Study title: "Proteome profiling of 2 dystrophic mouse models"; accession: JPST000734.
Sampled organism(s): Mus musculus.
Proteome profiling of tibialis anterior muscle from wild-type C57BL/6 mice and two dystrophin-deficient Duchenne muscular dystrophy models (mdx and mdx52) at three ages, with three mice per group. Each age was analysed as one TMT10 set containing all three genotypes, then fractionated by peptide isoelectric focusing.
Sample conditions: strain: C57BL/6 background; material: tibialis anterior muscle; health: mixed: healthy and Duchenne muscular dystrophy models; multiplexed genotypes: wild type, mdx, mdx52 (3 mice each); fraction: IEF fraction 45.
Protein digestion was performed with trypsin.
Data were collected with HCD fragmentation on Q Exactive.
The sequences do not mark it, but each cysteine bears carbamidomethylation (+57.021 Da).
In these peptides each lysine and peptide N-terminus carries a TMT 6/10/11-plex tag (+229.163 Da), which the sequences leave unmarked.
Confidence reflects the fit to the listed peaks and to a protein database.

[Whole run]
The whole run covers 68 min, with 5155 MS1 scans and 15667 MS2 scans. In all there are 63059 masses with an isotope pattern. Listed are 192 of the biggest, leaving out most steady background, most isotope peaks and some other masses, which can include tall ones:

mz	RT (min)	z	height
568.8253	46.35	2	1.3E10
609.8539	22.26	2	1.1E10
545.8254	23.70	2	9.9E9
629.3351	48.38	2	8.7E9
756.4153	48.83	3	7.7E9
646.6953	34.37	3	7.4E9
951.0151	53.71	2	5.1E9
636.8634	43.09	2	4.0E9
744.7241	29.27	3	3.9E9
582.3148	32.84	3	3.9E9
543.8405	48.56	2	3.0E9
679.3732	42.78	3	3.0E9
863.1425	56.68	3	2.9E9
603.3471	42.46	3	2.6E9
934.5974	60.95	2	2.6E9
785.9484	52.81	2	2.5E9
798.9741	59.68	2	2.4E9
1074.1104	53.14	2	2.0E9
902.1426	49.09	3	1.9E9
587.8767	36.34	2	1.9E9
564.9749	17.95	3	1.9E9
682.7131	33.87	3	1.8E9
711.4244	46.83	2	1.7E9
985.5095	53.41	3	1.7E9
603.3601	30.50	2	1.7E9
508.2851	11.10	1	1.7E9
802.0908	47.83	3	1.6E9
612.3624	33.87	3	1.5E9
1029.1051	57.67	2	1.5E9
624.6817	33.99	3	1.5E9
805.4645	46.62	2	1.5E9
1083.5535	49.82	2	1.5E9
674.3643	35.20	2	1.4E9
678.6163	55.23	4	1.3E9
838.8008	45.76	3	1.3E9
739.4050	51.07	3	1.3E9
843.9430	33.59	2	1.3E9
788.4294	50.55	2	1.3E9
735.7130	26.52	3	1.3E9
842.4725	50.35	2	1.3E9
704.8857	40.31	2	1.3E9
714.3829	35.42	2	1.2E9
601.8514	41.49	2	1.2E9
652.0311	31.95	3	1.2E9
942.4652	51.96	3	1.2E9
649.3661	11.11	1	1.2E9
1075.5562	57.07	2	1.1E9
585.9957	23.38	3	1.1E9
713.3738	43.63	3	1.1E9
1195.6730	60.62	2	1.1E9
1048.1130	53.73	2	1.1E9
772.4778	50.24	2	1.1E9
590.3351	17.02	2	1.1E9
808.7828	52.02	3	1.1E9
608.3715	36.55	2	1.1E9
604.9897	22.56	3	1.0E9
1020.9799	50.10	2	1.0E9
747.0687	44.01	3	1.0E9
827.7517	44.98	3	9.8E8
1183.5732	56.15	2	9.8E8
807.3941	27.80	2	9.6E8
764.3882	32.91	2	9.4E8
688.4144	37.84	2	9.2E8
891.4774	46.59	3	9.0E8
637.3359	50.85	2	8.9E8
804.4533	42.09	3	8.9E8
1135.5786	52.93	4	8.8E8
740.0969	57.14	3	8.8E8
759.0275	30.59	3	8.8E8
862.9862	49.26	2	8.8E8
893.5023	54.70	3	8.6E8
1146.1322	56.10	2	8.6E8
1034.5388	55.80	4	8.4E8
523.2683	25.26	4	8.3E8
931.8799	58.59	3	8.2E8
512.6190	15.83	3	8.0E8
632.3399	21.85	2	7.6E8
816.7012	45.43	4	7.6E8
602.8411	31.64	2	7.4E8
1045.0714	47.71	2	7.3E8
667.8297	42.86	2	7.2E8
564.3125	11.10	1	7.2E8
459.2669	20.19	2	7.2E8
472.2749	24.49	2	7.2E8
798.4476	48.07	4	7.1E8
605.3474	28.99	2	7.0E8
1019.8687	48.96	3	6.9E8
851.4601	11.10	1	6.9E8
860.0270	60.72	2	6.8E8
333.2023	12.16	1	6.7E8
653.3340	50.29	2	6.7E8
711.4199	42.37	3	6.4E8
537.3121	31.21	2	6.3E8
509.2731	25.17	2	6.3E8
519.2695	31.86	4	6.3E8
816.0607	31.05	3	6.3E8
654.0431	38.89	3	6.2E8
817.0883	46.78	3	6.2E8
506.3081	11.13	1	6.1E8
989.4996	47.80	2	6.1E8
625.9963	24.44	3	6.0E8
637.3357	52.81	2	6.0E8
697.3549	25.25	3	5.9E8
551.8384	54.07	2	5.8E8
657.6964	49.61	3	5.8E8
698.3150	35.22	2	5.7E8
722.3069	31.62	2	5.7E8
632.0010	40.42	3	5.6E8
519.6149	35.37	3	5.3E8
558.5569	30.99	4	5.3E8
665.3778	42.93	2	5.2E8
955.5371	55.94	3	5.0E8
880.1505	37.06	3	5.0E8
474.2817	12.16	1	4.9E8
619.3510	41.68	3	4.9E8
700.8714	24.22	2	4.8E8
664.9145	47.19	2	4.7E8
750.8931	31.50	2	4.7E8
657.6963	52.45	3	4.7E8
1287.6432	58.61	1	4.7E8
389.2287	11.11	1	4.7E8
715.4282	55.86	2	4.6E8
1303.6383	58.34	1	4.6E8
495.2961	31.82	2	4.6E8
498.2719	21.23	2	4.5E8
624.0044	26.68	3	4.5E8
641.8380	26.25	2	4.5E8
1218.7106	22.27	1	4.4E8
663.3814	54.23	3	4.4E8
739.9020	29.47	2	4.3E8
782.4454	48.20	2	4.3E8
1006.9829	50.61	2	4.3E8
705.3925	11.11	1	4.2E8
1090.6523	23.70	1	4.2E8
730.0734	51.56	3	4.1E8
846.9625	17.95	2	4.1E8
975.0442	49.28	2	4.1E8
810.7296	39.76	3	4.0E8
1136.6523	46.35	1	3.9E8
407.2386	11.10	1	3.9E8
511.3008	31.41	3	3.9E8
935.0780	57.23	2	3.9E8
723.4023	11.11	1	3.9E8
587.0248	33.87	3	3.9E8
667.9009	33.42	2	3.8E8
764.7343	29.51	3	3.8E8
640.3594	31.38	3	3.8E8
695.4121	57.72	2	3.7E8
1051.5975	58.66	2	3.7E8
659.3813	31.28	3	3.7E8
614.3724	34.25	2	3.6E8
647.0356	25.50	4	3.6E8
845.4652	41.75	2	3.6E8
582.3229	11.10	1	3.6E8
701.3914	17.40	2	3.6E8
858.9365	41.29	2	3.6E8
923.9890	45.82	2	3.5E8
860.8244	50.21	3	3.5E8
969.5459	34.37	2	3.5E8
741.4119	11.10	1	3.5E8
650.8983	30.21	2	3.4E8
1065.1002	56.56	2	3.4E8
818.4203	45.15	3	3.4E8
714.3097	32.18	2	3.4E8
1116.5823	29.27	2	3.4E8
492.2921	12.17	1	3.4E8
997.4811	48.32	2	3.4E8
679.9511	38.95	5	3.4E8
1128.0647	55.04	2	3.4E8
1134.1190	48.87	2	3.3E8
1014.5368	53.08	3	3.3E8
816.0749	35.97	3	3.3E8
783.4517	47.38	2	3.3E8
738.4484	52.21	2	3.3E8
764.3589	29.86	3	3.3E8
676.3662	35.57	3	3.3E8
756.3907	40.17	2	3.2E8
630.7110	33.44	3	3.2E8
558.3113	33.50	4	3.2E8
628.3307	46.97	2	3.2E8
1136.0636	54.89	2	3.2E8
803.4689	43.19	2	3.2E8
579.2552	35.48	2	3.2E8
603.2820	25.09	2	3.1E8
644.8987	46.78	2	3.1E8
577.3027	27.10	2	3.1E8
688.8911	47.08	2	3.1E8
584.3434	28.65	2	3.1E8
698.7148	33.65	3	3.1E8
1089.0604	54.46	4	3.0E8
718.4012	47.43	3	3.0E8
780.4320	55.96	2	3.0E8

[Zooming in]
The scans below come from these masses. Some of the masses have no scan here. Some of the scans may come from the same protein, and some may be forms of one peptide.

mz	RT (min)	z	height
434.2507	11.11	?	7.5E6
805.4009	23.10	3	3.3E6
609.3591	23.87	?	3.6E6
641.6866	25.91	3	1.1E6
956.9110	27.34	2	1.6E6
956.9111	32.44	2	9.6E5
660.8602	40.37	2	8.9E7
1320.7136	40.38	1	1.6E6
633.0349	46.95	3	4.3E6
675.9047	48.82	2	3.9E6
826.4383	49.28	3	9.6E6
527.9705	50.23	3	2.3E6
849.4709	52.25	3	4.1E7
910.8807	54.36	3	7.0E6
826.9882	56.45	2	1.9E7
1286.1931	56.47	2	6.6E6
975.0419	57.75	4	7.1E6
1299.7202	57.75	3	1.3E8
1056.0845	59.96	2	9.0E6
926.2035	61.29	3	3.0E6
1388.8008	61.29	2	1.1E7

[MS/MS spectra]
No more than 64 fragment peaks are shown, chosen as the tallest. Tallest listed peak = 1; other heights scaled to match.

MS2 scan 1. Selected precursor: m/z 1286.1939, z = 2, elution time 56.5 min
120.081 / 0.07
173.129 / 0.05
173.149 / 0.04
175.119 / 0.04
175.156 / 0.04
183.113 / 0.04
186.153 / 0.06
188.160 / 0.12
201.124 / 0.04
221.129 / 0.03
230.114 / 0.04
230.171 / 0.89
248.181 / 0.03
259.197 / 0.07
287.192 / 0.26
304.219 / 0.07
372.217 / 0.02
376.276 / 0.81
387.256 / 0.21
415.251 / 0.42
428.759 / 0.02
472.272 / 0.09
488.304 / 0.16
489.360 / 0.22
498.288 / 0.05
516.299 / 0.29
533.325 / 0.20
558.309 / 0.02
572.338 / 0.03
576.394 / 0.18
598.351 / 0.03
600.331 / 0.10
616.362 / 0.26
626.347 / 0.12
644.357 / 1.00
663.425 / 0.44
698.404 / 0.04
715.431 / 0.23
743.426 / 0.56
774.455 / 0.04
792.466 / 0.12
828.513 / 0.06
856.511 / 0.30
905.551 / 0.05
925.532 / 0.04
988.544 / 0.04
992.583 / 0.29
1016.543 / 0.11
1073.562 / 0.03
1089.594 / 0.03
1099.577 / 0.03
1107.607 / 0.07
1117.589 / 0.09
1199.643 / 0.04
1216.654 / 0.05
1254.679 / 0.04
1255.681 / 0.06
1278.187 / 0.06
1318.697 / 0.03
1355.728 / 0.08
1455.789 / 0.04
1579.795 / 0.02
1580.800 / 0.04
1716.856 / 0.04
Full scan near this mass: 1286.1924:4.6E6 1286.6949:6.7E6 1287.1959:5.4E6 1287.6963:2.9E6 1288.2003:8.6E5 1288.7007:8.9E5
Assignment: GQTQVLCTVTFDSLESSIK - very high, 99%
From: Polyribonucleotide nucleotidyltransferase 1, mitochondrial (Pnpt1, Q8K1R3)
Annotated peaks: {"120.081": "immonium F", "173.129": "int(TV-CO)", "183.113": "int(TV-H2O)", "201.124": "int(TV)", "230.114": "int(QT)", "230.171": "intact tag", "259.197": "a1", "287.192": "b1", "376.276": "y1", "387.256": "a2", "415.251": "b2", "488.304": "a3", "489.360": "y2", "498.288": "b3-H2O", "516.299": "b3", "576.394": "y3", "616.362": "a4", "626.347": "b4-H2O", "644.357": "b4", "663.425": "y4", "715.431": "a5", "743.426": "b5", "774.455": "y5-H2O", "792.466": "y5", "828.513": "a6", "856.511": "b6", "905.551": "y6", "988.544": "a7", "992.583": "y7", "1016.543": "b7", "1089.594": "y8-H2O", "1099.577": "b8-H2O", "1107.607": "y8", "1117.589": "b8", "1216.654": "b9", "1254.679": "y9", "1255.681": "y9 M+1", "1355.728": "y10", "1579.795": "b12"}

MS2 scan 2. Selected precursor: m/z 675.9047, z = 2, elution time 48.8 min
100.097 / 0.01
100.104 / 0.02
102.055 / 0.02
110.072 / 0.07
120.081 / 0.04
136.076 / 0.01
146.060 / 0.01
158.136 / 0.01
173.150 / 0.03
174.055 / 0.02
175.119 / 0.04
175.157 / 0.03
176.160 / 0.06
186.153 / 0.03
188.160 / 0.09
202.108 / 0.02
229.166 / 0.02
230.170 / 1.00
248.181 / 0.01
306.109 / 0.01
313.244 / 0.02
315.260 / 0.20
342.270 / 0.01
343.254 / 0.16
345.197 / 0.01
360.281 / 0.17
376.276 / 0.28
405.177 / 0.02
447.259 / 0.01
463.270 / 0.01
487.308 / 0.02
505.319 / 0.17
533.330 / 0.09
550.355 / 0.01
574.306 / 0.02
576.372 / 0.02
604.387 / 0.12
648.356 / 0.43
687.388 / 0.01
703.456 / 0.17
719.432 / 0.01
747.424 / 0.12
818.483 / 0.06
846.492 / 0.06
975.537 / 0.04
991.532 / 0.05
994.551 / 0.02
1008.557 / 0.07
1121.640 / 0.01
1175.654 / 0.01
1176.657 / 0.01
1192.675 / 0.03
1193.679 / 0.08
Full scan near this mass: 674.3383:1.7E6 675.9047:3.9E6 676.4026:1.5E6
Assignment: IW(+3.99)DVVEK - high, 90%
From: Complement C3 (C3, P01027)
Annotated peaks: {"102.055": "immonium E", "230.170": "intact tag", "306.109": "int(W(+3.99)D)", "315.260": "a1", "343.254": "b1", "376.276": "y1", "405.177": "int(W(+3.99)DV)", "487.308": "y2-H2O", "505.319": "y2", "533.330": "b2", "604.387": "y3", "648.356": "b3", "703.456": "y4", "719.432": "a4", "747.424": "b4", "818.483": "y5", "846.492": "b5", "975.537": "b6", "991.532": "y6-NH3", "1008.557": "y6"}

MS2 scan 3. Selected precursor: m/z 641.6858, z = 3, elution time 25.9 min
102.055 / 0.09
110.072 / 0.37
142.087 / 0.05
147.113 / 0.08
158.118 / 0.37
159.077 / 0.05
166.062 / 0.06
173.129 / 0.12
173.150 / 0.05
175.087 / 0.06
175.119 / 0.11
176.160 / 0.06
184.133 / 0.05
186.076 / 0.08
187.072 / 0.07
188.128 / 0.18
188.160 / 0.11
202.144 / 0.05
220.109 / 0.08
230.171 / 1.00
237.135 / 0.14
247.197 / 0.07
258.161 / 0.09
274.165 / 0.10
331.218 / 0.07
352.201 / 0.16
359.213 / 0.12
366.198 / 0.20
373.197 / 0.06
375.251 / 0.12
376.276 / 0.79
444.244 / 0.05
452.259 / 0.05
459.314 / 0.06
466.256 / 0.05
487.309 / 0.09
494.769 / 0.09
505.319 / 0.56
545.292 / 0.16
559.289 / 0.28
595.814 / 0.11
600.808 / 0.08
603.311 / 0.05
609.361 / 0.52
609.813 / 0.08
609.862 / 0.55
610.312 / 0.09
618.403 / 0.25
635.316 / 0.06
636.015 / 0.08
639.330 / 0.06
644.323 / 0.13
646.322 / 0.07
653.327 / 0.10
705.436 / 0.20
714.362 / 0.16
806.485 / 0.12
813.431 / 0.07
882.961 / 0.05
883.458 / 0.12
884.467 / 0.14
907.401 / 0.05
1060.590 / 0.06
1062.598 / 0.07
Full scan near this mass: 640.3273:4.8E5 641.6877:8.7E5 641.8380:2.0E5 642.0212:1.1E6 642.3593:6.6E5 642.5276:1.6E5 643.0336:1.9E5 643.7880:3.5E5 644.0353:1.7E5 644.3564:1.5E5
Assignment: ERSEVTGETSLEK - very high, 99%
From: Interferon-activable protein 204 (Ifi204, P0DOV2) (or a close relative)
Annotated peaks: {"102.055": "immonium E", "230.171": "intact tag", "258.161": "b2^2", "331.218": "a1", "359.213": "b1", "366.198": "b4^2", "376.276": "y1", "466.256": "b6^2", "487.309": "y2-H2O", "494.769": "b7^2", "505.319": "y2", "559.289": "b8^2", "600.808": "b9-H2O^2", "609.813": "b9^2", "610.312": "b9^2 M+1", "618.403": "y3", "636.015": "parent-NH3^3", "644.323": "b10-H2O^2", "653.327": "b10^2", "705.436": "y4", "714.362": "b4-NH3", "806.485": "y5", "813.431": "b5-NH3"}

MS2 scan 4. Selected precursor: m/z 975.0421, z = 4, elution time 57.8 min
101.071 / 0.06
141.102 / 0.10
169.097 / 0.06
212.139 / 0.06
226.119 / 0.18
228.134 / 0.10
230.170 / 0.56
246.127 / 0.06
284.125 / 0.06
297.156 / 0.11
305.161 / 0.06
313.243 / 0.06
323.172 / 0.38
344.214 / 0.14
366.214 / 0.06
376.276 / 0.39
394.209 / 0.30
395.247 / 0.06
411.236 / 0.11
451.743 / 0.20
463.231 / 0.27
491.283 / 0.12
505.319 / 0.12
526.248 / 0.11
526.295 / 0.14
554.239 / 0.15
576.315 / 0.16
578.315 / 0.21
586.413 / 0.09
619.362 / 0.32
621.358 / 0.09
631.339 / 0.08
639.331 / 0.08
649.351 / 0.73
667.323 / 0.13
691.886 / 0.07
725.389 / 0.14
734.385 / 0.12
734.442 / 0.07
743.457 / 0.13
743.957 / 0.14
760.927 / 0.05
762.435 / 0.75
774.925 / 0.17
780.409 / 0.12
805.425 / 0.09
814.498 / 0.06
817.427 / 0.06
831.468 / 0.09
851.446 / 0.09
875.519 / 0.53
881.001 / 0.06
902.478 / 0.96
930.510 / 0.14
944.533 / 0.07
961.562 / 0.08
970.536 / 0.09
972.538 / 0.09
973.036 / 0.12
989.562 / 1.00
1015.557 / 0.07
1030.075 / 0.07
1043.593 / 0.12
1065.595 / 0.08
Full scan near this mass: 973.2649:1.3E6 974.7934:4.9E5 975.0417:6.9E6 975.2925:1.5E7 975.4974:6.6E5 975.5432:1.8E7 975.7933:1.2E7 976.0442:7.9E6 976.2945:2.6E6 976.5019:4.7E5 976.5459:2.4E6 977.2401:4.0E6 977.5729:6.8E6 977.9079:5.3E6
Assignment: NFSAIINPPQACILAIGASEDKLIPADNEK - very high, 99%
From: Dihydrolipoyllysine-residue acetyltransferase component of pyruvate dehydrogenase complex, mitochondrial (Dlat, Q8BMF4)
Annotated peaks: {"101.071": "immonium Q", "141.102": "int(PA-CO)", "169.097": "int(PA)", "226.119": "int(PQ)", "228.134": "int(IN)", "230.170": "intact tag", "284.125": "int(PAD)", "297.156": "int(PQA)", "323.172": "int(PPQ)", "344.214": "b1", "376.276": "y1", "394.209": "y5-H2O^2", "451.743": "y6^2", "491.283": "b2", "505.319": "y2", "554.239": "int(PPQAC)", "578.315": "b3", "619.362": "y3", "621.358": "a4", "631.339": "b4-H2O", "649.351": "b4", "667.323": "int(PPQACI)", "734.385": "y4", "734.442": "a5", "743.457": "y9^2", "743.957": "y9^2 M+1", "762.435": "b5", "805.425": "y5", "875.519": "b6", "902.478": "y6", "944.533": "y13^2", "961.562": "a7", "970.536": "parent-H2O^4", "972.538": "b7-NH3", "973.036": "y14^2", "989.562": "b7", "1015.557": "y7"}

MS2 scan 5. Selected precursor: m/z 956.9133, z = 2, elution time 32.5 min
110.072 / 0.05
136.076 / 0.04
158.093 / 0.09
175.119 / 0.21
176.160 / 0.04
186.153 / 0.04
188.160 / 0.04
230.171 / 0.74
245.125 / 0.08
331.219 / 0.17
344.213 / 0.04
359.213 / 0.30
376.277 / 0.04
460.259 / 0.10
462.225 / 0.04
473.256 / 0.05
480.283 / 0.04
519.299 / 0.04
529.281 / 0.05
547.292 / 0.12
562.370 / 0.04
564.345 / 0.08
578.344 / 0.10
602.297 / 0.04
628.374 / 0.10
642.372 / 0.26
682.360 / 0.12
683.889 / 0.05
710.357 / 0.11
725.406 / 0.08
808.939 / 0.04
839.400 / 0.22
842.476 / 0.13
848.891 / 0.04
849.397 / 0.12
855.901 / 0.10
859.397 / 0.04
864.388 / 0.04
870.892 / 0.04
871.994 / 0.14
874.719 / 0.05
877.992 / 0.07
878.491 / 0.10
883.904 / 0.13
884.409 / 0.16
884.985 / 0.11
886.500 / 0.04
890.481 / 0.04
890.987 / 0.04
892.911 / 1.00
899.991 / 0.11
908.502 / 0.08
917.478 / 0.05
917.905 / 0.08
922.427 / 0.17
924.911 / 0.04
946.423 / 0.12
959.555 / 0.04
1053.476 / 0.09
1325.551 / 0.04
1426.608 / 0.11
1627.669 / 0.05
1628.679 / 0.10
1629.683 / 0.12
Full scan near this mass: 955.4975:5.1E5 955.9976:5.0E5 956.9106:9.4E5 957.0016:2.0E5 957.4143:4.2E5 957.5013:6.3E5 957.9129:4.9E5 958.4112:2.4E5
Assignment: ETSYEM(+15.99)MM(+15.99)QCVSR - very low, 35% / ETSYEMM(+15.99)M(+15.99)QCVSR - very low, 30% / ETSYEM(+15.99)M(+15.99)MQCVSR - very low, 30%
From: Mitochondrial carrier homolog 1 (Mtch1, Q791T5)
Annotated peaks for the leading candidate: {"136.076": "immonium Y", "158.093": "y1-NH3", "175.119": "y1", "230.171": "intact tag", "245.125": "y2-NH3", "331.219": "a1", "359.213": "b1", "460.259": "b2", "519.299": "a3", "529.281": "b3-H2O", "547.292": "b3", "682.360": "a4", "710.357": "b4", "839.400": "b5", "924.911": "parent-CH4SO^2", "1053.476": "b7-CH4SO"}

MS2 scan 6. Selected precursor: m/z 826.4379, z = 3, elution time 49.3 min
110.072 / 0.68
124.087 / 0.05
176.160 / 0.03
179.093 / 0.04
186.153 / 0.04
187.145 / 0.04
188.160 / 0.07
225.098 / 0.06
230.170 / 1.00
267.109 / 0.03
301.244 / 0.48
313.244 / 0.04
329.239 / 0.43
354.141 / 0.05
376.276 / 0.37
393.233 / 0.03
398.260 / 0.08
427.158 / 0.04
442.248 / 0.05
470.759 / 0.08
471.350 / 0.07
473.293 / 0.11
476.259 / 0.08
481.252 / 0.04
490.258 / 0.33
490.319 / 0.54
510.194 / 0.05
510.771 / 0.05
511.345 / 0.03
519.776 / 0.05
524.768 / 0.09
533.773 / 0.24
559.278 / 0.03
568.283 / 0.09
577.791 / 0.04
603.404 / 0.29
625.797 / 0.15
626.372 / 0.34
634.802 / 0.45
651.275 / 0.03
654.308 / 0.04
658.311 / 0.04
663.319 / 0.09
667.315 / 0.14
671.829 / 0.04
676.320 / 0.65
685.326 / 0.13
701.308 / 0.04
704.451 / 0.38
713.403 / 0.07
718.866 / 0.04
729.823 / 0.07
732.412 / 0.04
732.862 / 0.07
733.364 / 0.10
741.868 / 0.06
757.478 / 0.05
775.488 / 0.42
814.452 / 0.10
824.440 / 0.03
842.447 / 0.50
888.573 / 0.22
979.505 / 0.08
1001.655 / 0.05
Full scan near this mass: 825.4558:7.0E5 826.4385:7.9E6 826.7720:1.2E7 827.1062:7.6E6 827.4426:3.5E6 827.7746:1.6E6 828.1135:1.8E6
Assignment: VCIDSEH(+15.99)SSDTLLATLNK - very low, 25%
From: Copper transport protein ATOX1 (Atox1, O08997), if the peptide is right
Annotated peaks: {"110.072": "immonium H", "230.170": "intact tag", "301.244": "a1", "329.239": "b1", "376.276": "y1", "473.293": "y2-NH3", "490.319": "y2", "603.404": "y3", "704.451": "y4", "729.823": "b11-H2O^2", "757.478": "y5-H2O", "775.488": "y5", "888.573": "y6", "1001.655": "y7"}

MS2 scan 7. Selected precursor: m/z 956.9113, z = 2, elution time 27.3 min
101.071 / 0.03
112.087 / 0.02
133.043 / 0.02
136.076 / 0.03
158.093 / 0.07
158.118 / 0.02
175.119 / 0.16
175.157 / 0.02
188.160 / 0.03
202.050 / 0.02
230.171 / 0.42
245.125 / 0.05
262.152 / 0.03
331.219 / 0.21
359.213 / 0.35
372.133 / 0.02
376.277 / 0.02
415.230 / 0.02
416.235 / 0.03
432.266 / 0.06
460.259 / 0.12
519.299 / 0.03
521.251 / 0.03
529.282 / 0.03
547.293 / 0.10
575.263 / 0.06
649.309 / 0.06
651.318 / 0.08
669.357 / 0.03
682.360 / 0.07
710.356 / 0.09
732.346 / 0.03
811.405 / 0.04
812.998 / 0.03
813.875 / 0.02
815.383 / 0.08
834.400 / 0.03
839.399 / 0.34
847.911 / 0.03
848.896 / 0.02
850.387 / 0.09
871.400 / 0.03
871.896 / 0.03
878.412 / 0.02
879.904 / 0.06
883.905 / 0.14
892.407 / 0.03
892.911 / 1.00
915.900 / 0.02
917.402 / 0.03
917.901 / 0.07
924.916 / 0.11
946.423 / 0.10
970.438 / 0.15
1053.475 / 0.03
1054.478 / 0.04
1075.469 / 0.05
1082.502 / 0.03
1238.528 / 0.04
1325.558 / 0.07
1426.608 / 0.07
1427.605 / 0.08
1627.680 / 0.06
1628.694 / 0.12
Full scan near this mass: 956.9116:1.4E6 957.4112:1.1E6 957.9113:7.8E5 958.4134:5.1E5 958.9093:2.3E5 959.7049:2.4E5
Assignment: ETSYEMM(+15.99)M(+15.99)QCVSR - high, 90%
From: Mitochondrial carrier homolog 1 (Mtch1, Q791T5)
Annotated peaks: {"101.071": "immonium Q", "112.087": "immonium R-NH3", "133.043": "immonium C(cam)", "136.076": "immonium Y", "158.093": "y1-NH3", "175.119": "y1", "230.171": "intact tag", "245.125": "y2-NH3", "262.152": "y2", "331.219": "a1", "359.213": "b1", "432.266": "a2", "460.259": "b2", "519.299": "a3", "521.251": "y4", "529.282": "b3-H2O", "547.293": "b3", "649.309": "y5", "682.360": "a4", "710.356": "b4", "732.346": "y6-CH4SO", "811.405": "a5", "839.399": "b5", "924.916": "parent-CH4SO^2", "970.438": "b6", "1053.475": "b7-CH4SO", "1054.478": "b7-CH4SO M+1"}

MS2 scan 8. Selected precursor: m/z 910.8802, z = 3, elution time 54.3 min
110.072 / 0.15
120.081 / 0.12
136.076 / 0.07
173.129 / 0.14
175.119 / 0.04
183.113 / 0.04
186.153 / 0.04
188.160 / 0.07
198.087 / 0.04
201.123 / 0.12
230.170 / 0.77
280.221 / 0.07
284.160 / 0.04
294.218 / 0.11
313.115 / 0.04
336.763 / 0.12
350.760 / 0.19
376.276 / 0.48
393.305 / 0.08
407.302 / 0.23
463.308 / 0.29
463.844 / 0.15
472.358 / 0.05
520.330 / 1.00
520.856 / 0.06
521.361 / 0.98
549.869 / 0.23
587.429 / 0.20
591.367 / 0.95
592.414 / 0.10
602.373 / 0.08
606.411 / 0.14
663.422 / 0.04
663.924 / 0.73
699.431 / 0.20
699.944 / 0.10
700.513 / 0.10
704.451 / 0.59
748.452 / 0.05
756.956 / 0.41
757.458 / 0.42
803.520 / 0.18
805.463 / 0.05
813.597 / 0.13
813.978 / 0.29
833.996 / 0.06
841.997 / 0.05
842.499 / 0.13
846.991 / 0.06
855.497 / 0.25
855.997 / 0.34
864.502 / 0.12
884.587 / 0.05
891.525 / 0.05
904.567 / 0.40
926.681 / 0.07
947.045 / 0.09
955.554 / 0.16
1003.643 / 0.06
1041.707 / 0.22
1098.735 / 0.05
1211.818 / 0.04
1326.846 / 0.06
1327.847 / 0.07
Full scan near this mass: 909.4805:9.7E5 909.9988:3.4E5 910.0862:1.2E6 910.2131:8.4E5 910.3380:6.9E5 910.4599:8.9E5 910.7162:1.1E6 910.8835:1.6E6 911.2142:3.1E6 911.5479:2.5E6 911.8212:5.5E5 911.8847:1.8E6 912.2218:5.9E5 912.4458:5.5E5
Assignment: KIILDGLDADNTVTVIAGSK - very high, 99%
From: Myosin-binding protein C, slow-type (Mybpc1, Q6P6L5)
Annotated peaks: {"173.129": "int(TV-CO)", "183.113": "int(TV-H2O)", "201.123": "int(TV)", "230.170": "intact tag", "294.218": "b1^2", "350.760": "b2^2", "376.276": "y1", "407.302": "b3^2", "463.308": "y2", "463.844": "b4^2", "520.330": "y3", "521.361": "b5^2", "549.869": "b6^2", "587.429": "b1", "591.367": "y4", "606.411": "b7^2", "663.924": "b8^2", "700.513": "b2", "704.451": "y5", "756.956": "b10^2", "757.458": "b10^2 M+1", "803.520": "y6", "805.463": "b11-NH3^2", "813.597": "b3", "813.978": "b11^2", "855.497": "b12-H2O^2", "855.997": "b12-H2O^2 M+1", "864.502": "b12^2", "904.567": "y7", "926.681": "b4", "955.554": "b14-H2O^2", "1003.643": "y8", "1041.707": "b5", "1098.735": "b6", "1211.818": "b7", "1326.846": "b8", "1327.847": "b8 M+1"}

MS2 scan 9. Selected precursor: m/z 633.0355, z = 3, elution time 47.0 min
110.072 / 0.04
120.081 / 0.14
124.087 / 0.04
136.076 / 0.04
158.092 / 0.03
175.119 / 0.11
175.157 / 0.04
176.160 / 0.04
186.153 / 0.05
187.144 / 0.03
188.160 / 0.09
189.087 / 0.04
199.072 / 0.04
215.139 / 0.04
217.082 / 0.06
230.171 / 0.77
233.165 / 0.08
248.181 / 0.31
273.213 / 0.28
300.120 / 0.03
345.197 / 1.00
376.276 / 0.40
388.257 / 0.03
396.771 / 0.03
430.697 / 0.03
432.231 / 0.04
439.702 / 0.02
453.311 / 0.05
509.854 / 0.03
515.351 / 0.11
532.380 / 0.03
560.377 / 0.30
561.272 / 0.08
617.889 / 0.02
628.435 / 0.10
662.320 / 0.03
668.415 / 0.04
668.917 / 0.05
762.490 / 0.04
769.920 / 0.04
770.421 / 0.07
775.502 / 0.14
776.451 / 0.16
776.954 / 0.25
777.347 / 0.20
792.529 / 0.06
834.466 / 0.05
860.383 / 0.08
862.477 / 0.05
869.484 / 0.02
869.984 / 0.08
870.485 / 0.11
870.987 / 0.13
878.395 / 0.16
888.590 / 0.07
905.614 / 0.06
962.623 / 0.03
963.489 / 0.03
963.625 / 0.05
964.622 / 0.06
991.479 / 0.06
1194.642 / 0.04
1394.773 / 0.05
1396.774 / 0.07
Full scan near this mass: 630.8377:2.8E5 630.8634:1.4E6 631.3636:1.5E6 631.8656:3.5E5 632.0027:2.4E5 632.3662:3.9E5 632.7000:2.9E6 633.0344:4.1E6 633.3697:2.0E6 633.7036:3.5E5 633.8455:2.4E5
Assignment: N(+0.98)SETDTIIFIRK selected as M+1 - high, 90%
From: Myosin-binding protein C, slow-type (Mybpc1, Q6P6L5)
Annotated peaks: {"120.081": "immonium F", "187.144": "int(TI-CO)", "189.087": "int(SE-CO)", "199.072": "int(SE-H2O)", "215.139": "int(TI)", "217.082": "int(SE)", "230.171": "intact tag", "345.197": "b1", "376.276": "y1", "388.257": "y4-NH3^2", "396.771": "y4^2", "432.231": "b2", "453.311": "y5^2", "509.854": "y6^2", "515.351": "y2-NH3", "532.380": "y2", "560.377": "y7^2", "561.272": "b3", "617.889": "y8^2", "628.435": "y3-NH3", "662.320": "b4", "668.415": "y9^2", "668.917": "y9^2 M+1", "775.502": "y4-NH3", "776.451": "y11^2", "776.954": "y11^2 M+1", "777.347": "b5", "792.529": "y4", "860.383": "b6-H2O", "878.395": "b6", "888.590": "y5-NH3", "905.614": "y5", "963.489": "a7", "991.479": "b7"}

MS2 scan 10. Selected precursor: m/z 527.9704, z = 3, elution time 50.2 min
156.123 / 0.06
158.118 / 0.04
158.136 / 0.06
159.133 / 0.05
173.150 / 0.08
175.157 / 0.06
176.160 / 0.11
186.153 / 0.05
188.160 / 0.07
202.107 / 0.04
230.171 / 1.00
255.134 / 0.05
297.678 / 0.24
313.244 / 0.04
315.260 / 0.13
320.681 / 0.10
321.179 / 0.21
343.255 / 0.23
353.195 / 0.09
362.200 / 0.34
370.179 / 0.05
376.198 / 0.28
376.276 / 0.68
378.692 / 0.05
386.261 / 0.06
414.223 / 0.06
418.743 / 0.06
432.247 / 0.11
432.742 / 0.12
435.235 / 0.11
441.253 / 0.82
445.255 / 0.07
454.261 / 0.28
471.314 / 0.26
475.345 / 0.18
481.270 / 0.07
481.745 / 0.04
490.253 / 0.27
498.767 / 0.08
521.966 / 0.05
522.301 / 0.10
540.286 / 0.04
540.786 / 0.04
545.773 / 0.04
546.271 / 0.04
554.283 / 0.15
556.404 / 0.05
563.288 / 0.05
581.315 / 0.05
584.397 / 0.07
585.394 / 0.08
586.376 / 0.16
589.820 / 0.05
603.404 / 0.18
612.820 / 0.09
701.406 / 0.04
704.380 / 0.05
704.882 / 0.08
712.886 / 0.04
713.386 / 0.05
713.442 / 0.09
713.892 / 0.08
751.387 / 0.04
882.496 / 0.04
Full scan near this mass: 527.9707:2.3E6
Assignment: LQETHASE(-18.01)VK - high, 85%
From: Centrosomal protein of 290 kDa (Cep290, Q6A078)
Annotated peaks: {"230.171": "intact tag", "315.260": "a1", "343.255": "b1", "376.276": "y1", "432.247": "y6-H2O^2", "432.742": "y6-NH3^2", "441.253": "y6^2", "471.314": "b2", "475.345": "y2", "490.253": "b7-NH3^2", "498.767": "b7^2", "521.966": "parent-H2O^3", "522.301": "parent-NH3^3", "545.773": "b8-NH3^2", "546.271": "b8-NH3^2 M+1", "554.283": "b8^2", "586.376": "y3", "701.406": "b4"}

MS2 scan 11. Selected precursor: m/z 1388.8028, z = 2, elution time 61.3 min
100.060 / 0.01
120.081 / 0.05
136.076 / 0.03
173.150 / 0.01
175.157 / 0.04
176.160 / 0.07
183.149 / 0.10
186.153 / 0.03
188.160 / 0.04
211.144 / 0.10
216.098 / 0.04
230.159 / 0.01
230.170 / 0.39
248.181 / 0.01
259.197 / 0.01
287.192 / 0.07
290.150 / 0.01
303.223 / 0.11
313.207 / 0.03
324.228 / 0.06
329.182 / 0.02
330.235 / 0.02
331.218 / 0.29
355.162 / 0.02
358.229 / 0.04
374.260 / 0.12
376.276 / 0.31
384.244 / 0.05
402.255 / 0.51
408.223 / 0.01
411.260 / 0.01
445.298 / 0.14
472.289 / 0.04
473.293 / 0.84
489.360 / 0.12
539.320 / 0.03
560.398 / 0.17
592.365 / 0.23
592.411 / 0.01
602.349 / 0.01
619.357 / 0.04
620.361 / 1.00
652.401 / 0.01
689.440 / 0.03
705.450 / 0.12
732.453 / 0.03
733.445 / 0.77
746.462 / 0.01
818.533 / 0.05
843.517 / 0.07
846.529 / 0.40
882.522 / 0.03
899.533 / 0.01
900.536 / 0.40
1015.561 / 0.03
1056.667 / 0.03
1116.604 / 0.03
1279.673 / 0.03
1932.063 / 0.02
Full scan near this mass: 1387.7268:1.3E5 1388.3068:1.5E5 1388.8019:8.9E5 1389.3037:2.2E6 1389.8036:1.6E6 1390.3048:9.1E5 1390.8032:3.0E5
Assignment: TAAFLLPILSQIYTDGPGEALK - very high, 99%
From: ATP-dependent RNA helicase DDX3Y (Ddx3y, Q62095)
Annotated peaks: {"120.081": "immonium F", "136.076": "immonium Y", "183.149": "int(LP-CO)", "211.144": "int(LP)", "216.098": "int(SQ)", "230.170": "intact tag", "290.150": "int(AAF)", "303.223": "a1", "324.228": "int(LLP)", "329.182": "int(LSQ)", "331.218": "b1", "355.162": "int(PGEA)", "374.260": "a2", "376.276": "y1", "384.244": "b2-H2O", "402.255": "b2", "411.260": "int(PILS)", "445.298": "a3", "473.293": "b3", "489.360": "y2", "539.320": "int(PILSQ)", "560.398": "y3", "592.365": "a4", "602.349": "b4-H2O", "620.361": "b4", "652.401": "int(PILSQI)", "689.440": "y4", "705.450": "a5", "733.445": "b5", "746.462": "y5", "818.533": "a6", "843.517": "y6", "846.529": "b6", "882.522": "y7-H2O", "900.536": "y7", "1015.561": "y8", "1056.667": "b8", "1116.604": "y9", "1279.673": "y10"}

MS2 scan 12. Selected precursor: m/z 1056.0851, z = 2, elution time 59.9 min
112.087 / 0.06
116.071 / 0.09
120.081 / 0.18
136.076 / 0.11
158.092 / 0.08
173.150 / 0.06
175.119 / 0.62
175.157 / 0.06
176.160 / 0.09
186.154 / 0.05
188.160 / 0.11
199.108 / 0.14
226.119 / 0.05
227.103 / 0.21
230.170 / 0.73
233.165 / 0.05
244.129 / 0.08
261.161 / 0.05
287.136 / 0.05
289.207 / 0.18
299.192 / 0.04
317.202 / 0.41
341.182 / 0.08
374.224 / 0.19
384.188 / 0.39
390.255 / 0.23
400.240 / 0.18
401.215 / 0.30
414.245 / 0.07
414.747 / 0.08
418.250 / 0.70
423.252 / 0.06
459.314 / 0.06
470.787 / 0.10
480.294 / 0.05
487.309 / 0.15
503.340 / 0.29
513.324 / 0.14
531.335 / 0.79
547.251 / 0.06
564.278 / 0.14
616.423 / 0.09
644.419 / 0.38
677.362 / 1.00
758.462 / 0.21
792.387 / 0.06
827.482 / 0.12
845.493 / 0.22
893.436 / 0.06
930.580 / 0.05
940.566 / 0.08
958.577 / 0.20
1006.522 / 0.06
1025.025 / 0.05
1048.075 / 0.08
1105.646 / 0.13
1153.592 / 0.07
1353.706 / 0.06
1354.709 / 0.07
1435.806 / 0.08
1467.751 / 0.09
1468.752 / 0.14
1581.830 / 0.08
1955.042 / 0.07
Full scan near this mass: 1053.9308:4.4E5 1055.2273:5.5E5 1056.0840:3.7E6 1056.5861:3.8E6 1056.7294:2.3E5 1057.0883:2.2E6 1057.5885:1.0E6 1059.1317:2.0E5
Assignment: STLINSLFLTDLYPER - very high, 99%
From: Septin-2 (Septin2, P42208)
Annotated peaks: {"112.087": "immonium R-NH3", "120.081": "immonium F", "136.076": "immonium Y", "158.092": "y1-NH3", "175.119": "y1", "199.108": "int(PE-CO)", "227.103": "int(PE)", "230.170": "intact tag", "233.165": "int(LF-CO)", "261.161": "int(LF)", "287.136": "y2-NH3", "289.207": "a1", "317.202": "b1", "384.188": "y3-NH3", "390.255": "a2", "400.240": "b2-H2O", "401.215": "y3", "418.250": "b2", "503.340": "a3", "513.324": "b3-H2O", "531.335": "b3", "547.251": "y4-NH3", "564.278": "y4", "616.423": "a4", "644.419": "b4", "677.362": "y5", "758.462": "b5", "792.387": "y6", "827.482": "b6-H2O", "845.493": "b6", "893.436": "y7", "930.580": "a7", "940.566": "b7-H2O", "958.577": "b7", "1006.522": "y8", "1105.646": "b8", "1153.592": "y9", "1353.706": "y11", "1354.709": "y11 M+1", "1467.751": "y12", "1468.752": "y12 M+1"}

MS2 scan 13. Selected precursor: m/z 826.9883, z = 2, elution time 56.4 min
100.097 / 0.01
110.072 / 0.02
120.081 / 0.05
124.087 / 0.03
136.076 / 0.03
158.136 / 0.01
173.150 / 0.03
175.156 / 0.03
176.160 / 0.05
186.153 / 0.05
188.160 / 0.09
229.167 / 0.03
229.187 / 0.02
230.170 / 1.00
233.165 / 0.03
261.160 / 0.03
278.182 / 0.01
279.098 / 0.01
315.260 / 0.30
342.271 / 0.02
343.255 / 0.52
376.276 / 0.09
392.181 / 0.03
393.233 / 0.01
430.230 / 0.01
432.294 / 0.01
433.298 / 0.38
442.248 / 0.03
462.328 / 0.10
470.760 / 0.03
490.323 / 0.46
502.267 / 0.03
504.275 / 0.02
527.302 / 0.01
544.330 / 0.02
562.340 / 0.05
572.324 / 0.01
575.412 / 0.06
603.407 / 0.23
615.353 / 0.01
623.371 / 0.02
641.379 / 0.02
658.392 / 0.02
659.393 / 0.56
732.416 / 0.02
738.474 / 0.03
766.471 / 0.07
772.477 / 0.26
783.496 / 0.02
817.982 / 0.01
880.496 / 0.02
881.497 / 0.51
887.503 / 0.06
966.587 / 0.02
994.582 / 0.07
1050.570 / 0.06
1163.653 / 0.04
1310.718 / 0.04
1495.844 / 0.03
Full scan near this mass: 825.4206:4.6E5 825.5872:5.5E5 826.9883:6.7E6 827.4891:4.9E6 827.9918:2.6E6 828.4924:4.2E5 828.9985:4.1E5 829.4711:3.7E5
Assignment: LFLYDLPEGK - very high, 99%
From: Serine/threonine-protein kinase MRCK beta (Cdc42bpb, Q7TT50)
Annotated peaks: {"120.081": "immonium F", "136.076": "immonium Y", "230.170": "intact tag", "233.165": "int(FL-CO)", "261.160": "int(FL)", "279.098": "int(YD)", "315.260": "a1", "343.255": "b1", "376.276": "y1", "392.181": "int(LYD)", "433.298": "y2", "462.328": "a2", "490.323": "b2", "544.330": "y3-H2O", "562.340": "y3", "575.412": "a3", "603.407": "b3", "641.379": "y4-H2O", "659.393": "y4", "738.474": "a4", "766.471": "b4", "772.477": "y5", "817.982": "parent-H2O^2", "881.497": "b5", "887.503": "y6", "966.587": "a6", "994.582": "b6", "1050.570": "y7", "1163.653": "y8", "1310.718": "y9"}

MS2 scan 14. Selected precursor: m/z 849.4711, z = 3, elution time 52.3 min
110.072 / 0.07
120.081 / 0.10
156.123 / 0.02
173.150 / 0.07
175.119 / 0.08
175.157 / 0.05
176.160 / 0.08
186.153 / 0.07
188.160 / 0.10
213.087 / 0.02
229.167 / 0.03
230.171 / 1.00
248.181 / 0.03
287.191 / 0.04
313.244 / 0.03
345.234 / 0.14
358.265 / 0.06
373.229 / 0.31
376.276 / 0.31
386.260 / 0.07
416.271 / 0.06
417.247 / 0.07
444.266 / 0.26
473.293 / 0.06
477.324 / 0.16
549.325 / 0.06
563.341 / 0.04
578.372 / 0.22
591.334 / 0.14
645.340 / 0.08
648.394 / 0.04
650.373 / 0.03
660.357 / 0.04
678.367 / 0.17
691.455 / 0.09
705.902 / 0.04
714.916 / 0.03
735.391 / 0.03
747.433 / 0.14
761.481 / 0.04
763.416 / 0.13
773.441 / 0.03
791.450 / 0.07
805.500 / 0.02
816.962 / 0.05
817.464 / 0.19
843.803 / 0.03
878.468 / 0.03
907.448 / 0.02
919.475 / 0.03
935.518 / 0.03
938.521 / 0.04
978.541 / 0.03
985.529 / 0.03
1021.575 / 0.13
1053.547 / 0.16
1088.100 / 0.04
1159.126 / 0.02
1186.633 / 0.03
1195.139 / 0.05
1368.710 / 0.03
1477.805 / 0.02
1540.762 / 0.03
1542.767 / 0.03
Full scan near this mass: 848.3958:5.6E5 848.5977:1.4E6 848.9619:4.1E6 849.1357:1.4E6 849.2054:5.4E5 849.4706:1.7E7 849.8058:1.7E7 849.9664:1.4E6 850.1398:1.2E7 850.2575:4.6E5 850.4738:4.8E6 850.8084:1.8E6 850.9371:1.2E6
Assignment: E(+14.02)AFSLFDKDGDGTITTK - high, 90%
From: Calmodulin-1 (Calm1, P0DP26)
Annotated peaks: {"120.081": "immonium F", "230.171": "intact tag", "345.234": "a1", "358.265": "y1-H2O", "373.229": "b1", "376.276": "y1", "416.271": "a2", "444.266": "b2", "473.293": "int(DK)", "477.324": "y2", "563.341": "a3", "578.372": "y3", "591.334": "b3", "645.340": "int(DKDG)", "650.373": "a4", "660.357": "b4-H2O", "678.367": "b4", "691.455": "y4", "705.902": "b8^2", "735.391": "int(FDKD)", "747.433": "y10^2", "763.416": "b9^2", "773.441": "b5-H2O", "791.450": "b5", "843.803": "parent-NH3^3", "919.475": "b13-H2O^2", "938.521": "b6", "978.541": "y14^2", "1021.575": "y8", "1053.547": "b7"}

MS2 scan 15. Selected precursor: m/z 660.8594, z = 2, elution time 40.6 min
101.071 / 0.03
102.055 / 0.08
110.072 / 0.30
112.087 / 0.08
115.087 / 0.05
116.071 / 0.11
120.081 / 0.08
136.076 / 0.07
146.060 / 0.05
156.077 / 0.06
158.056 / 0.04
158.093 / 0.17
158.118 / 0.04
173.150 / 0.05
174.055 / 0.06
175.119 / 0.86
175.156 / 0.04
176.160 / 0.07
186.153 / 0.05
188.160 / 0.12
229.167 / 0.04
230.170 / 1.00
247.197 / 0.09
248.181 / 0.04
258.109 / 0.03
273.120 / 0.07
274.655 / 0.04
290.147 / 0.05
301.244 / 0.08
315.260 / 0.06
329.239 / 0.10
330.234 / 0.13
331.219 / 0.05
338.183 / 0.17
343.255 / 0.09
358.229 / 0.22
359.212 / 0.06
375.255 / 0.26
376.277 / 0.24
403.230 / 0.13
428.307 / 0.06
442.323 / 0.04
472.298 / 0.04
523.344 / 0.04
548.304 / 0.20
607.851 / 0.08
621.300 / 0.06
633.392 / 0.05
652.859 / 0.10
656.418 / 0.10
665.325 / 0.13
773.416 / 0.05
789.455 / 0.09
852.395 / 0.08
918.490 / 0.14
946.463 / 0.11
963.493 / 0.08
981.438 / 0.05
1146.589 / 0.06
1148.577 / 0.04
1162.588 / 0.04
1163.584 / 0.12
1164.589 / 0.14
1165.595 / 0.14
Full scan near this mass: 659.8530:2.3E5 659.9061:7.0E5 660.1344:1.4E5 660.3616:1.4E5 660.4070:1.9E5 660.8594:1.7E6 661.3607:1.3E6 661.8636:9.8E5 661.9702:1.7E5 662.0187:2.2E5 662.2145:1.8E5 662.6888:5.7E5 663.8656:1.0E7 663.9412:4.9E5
Assignment: QW(+3.99)LQEIDR - high, 90%
From: Ras-related protein Rab-1A (Rab1a, P62821) (or a close relative)
Annotated peaks: {"101.071": "immonium Q", "102.055": "immonium E", "112.087": "immonium R-NH3", "158.093": "y1-NH3", "175.119": "y1", "230.170": "intact tag", "273.120": "y2-NH3", "290.147": "y2", "330.234": "a1", "358.229": "b1", "403.230": "y3", "548.304": "b2", "633.392": "a3", "773.416": "y6", "789.455": "b4", "918.490": "b5", "946.463": "y7-NH3", "963.493": "y7"}

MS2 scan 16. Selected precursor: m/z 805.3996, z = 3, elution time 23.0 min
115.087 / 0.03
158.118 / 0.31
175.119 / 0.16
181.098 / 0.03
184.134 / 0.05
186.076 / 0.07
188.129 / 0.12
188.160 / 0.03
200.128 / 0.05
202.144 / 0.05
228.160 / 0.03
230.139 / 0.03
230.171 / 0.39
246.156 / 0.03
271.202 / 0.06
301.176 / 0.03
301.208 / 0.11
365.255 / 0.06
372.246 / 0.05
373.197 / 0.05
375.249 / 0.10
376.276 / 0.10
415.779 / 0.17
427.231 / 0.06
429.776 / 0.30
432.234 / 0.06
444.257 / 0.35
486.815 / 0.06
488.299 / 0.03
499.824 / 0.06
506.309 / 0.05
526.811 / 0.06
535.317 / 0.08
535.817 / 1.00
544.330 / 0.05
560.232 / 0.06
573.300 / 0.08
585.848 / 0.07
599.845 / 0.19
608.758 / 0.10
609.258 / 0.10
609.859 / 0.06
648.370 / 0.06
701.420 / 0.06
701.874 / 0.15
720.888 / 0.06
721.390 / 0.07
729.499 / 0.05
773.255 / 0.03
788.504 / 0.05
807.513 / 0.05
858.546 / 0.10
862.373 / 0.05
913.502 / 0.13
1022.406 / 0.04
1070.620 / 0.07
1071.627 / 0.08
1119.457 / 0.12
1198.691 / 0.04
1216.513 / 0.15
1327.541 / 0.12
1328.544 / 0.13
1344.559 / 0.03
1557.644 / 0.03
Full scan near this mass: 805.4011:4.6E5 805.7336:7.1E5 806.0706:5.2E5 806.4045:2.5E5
Assignment: AAKEPDQPPCCEEPTAR - very high, 99%
From: Interferon-activable protein 204 (Ifi204, P0DOV2) (or a close relative)
Annotated peaks: {"175.119": "y1", "230.171": "intact tag", "246.156": "y2", "301.208": "b1", "365.255": "b3^2", "372.246": "b2", "427.231": "y4-NH3", "429.776": "b4^2", "444.257": "y4", "526.811": "b6-H2O^2", "535.817": "b6^2", "560.232": "y9^2", "573.300": "y5", "599.845": "b7^2", "608.758": "y10^2", "609.258": "y10^2 M+1", "648.370": "b8^2", "729.499": "b3", "773.255": "int(PPCCEE)", "858.546": "b4", "862.373": "y7", "1022.406": "y8", "1070.620": "b6", "1071.627": "b6 M+1", "1119.457": "y9", "1198.691": "b7", "1216.513": "y10", "1327.541": "y11-NH3", "1328.544": "y11-NH3 M+1", "1344.559": "y11"}

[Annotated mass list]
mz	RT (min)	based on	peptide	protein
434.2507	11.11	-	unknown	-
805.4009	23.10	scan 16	AAKEPDQPPCCEEPTAR	Ifi204 (or a close relative)
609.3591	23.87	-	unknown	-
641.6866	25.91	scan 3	ERSEVTGETSLEK	Ifi204 (or a close relative)
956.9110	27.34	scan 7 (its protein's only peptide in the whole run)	ETSYEMM(+15.99)M(+15.99)QCVSR	Mtch1 (rests on one peptide)
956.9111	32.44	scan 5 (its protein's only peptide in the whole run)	ETSYEM(+15.99)MM(+15.99)QCVSR (site uncertain)	Mtch1 (rests on one peptide)
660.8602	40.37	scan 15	QW(+3.99)LQEIDR	Rab1a (or a close relative)
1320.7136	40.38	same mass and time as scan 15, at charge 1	QW(+3.99)LQEIDR	Rab1a (or a close relative)
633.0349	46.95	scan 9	N(+0.98)SETDTIIFIRK selected as M+1	Mybpc1
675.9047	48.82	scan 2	IW(+3.99)DVVEK	C3
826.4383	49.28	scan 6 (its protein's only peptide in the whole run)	VCIDSEH(+15.99)SSDTLLATLNK (only a guess)	Atox1, if the peptide is right (rests on one peptide)
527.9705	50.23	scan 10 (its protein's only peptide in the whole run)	LQETHASE(-18.01)VK	Cep290 (rests on one peptide)
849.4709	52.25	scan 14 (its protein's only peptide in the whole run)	E(+14.02)AFSLFDKDGDGTITTK	Calm1 (rests on one peptide)
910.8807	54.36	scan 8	KIILDGLDADNTVTVIAGSK	Mybpc1
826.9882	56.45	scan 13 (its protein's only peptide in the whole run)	LFLYDLPEGK	Cdc42bpb (rests on one peptide)
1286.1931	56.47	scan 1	GQTQVLCTVTFDSLESSIK	Pnpt1
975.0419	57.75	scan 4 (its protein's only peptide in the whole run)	NFSAIINPPQACILAIGASEDKLIPADNEK	Dlat (rests on one peptide)
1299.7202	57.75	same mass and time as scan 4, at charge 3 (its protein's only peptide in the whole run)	NFSAIINPPQACILAIGASEDKLIPADNEK	Dlat (rests on one peptide)
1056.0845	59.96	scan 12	STLINSLFLTDLYPER	Septin2
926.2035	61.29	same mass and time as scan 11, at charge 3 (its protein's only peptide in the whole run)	TAAFLLPILSQIYTDGPGEALK	Ddx3y (rests on one peptide)
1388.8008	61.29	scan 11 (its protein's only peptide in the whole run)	TAAFLLPILSQIYTDGPGEALK	Ddx3y (rests on one peptide)

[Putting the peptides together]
- Scans 3 and 16: 2 peptides of Interferon-activable protein 204 (Ifi204, P0DOV2). These scans cover residues 85-97 and 171-187 of its 619 residues. Each could also come from a close relative.
- Scans 8 and 9: 2 peptides of Myosin-binding protein C, slow-type (Mybpc1, Q6P6L5). These scans cover residues 524-543 and 872-883 of its 1124 residues.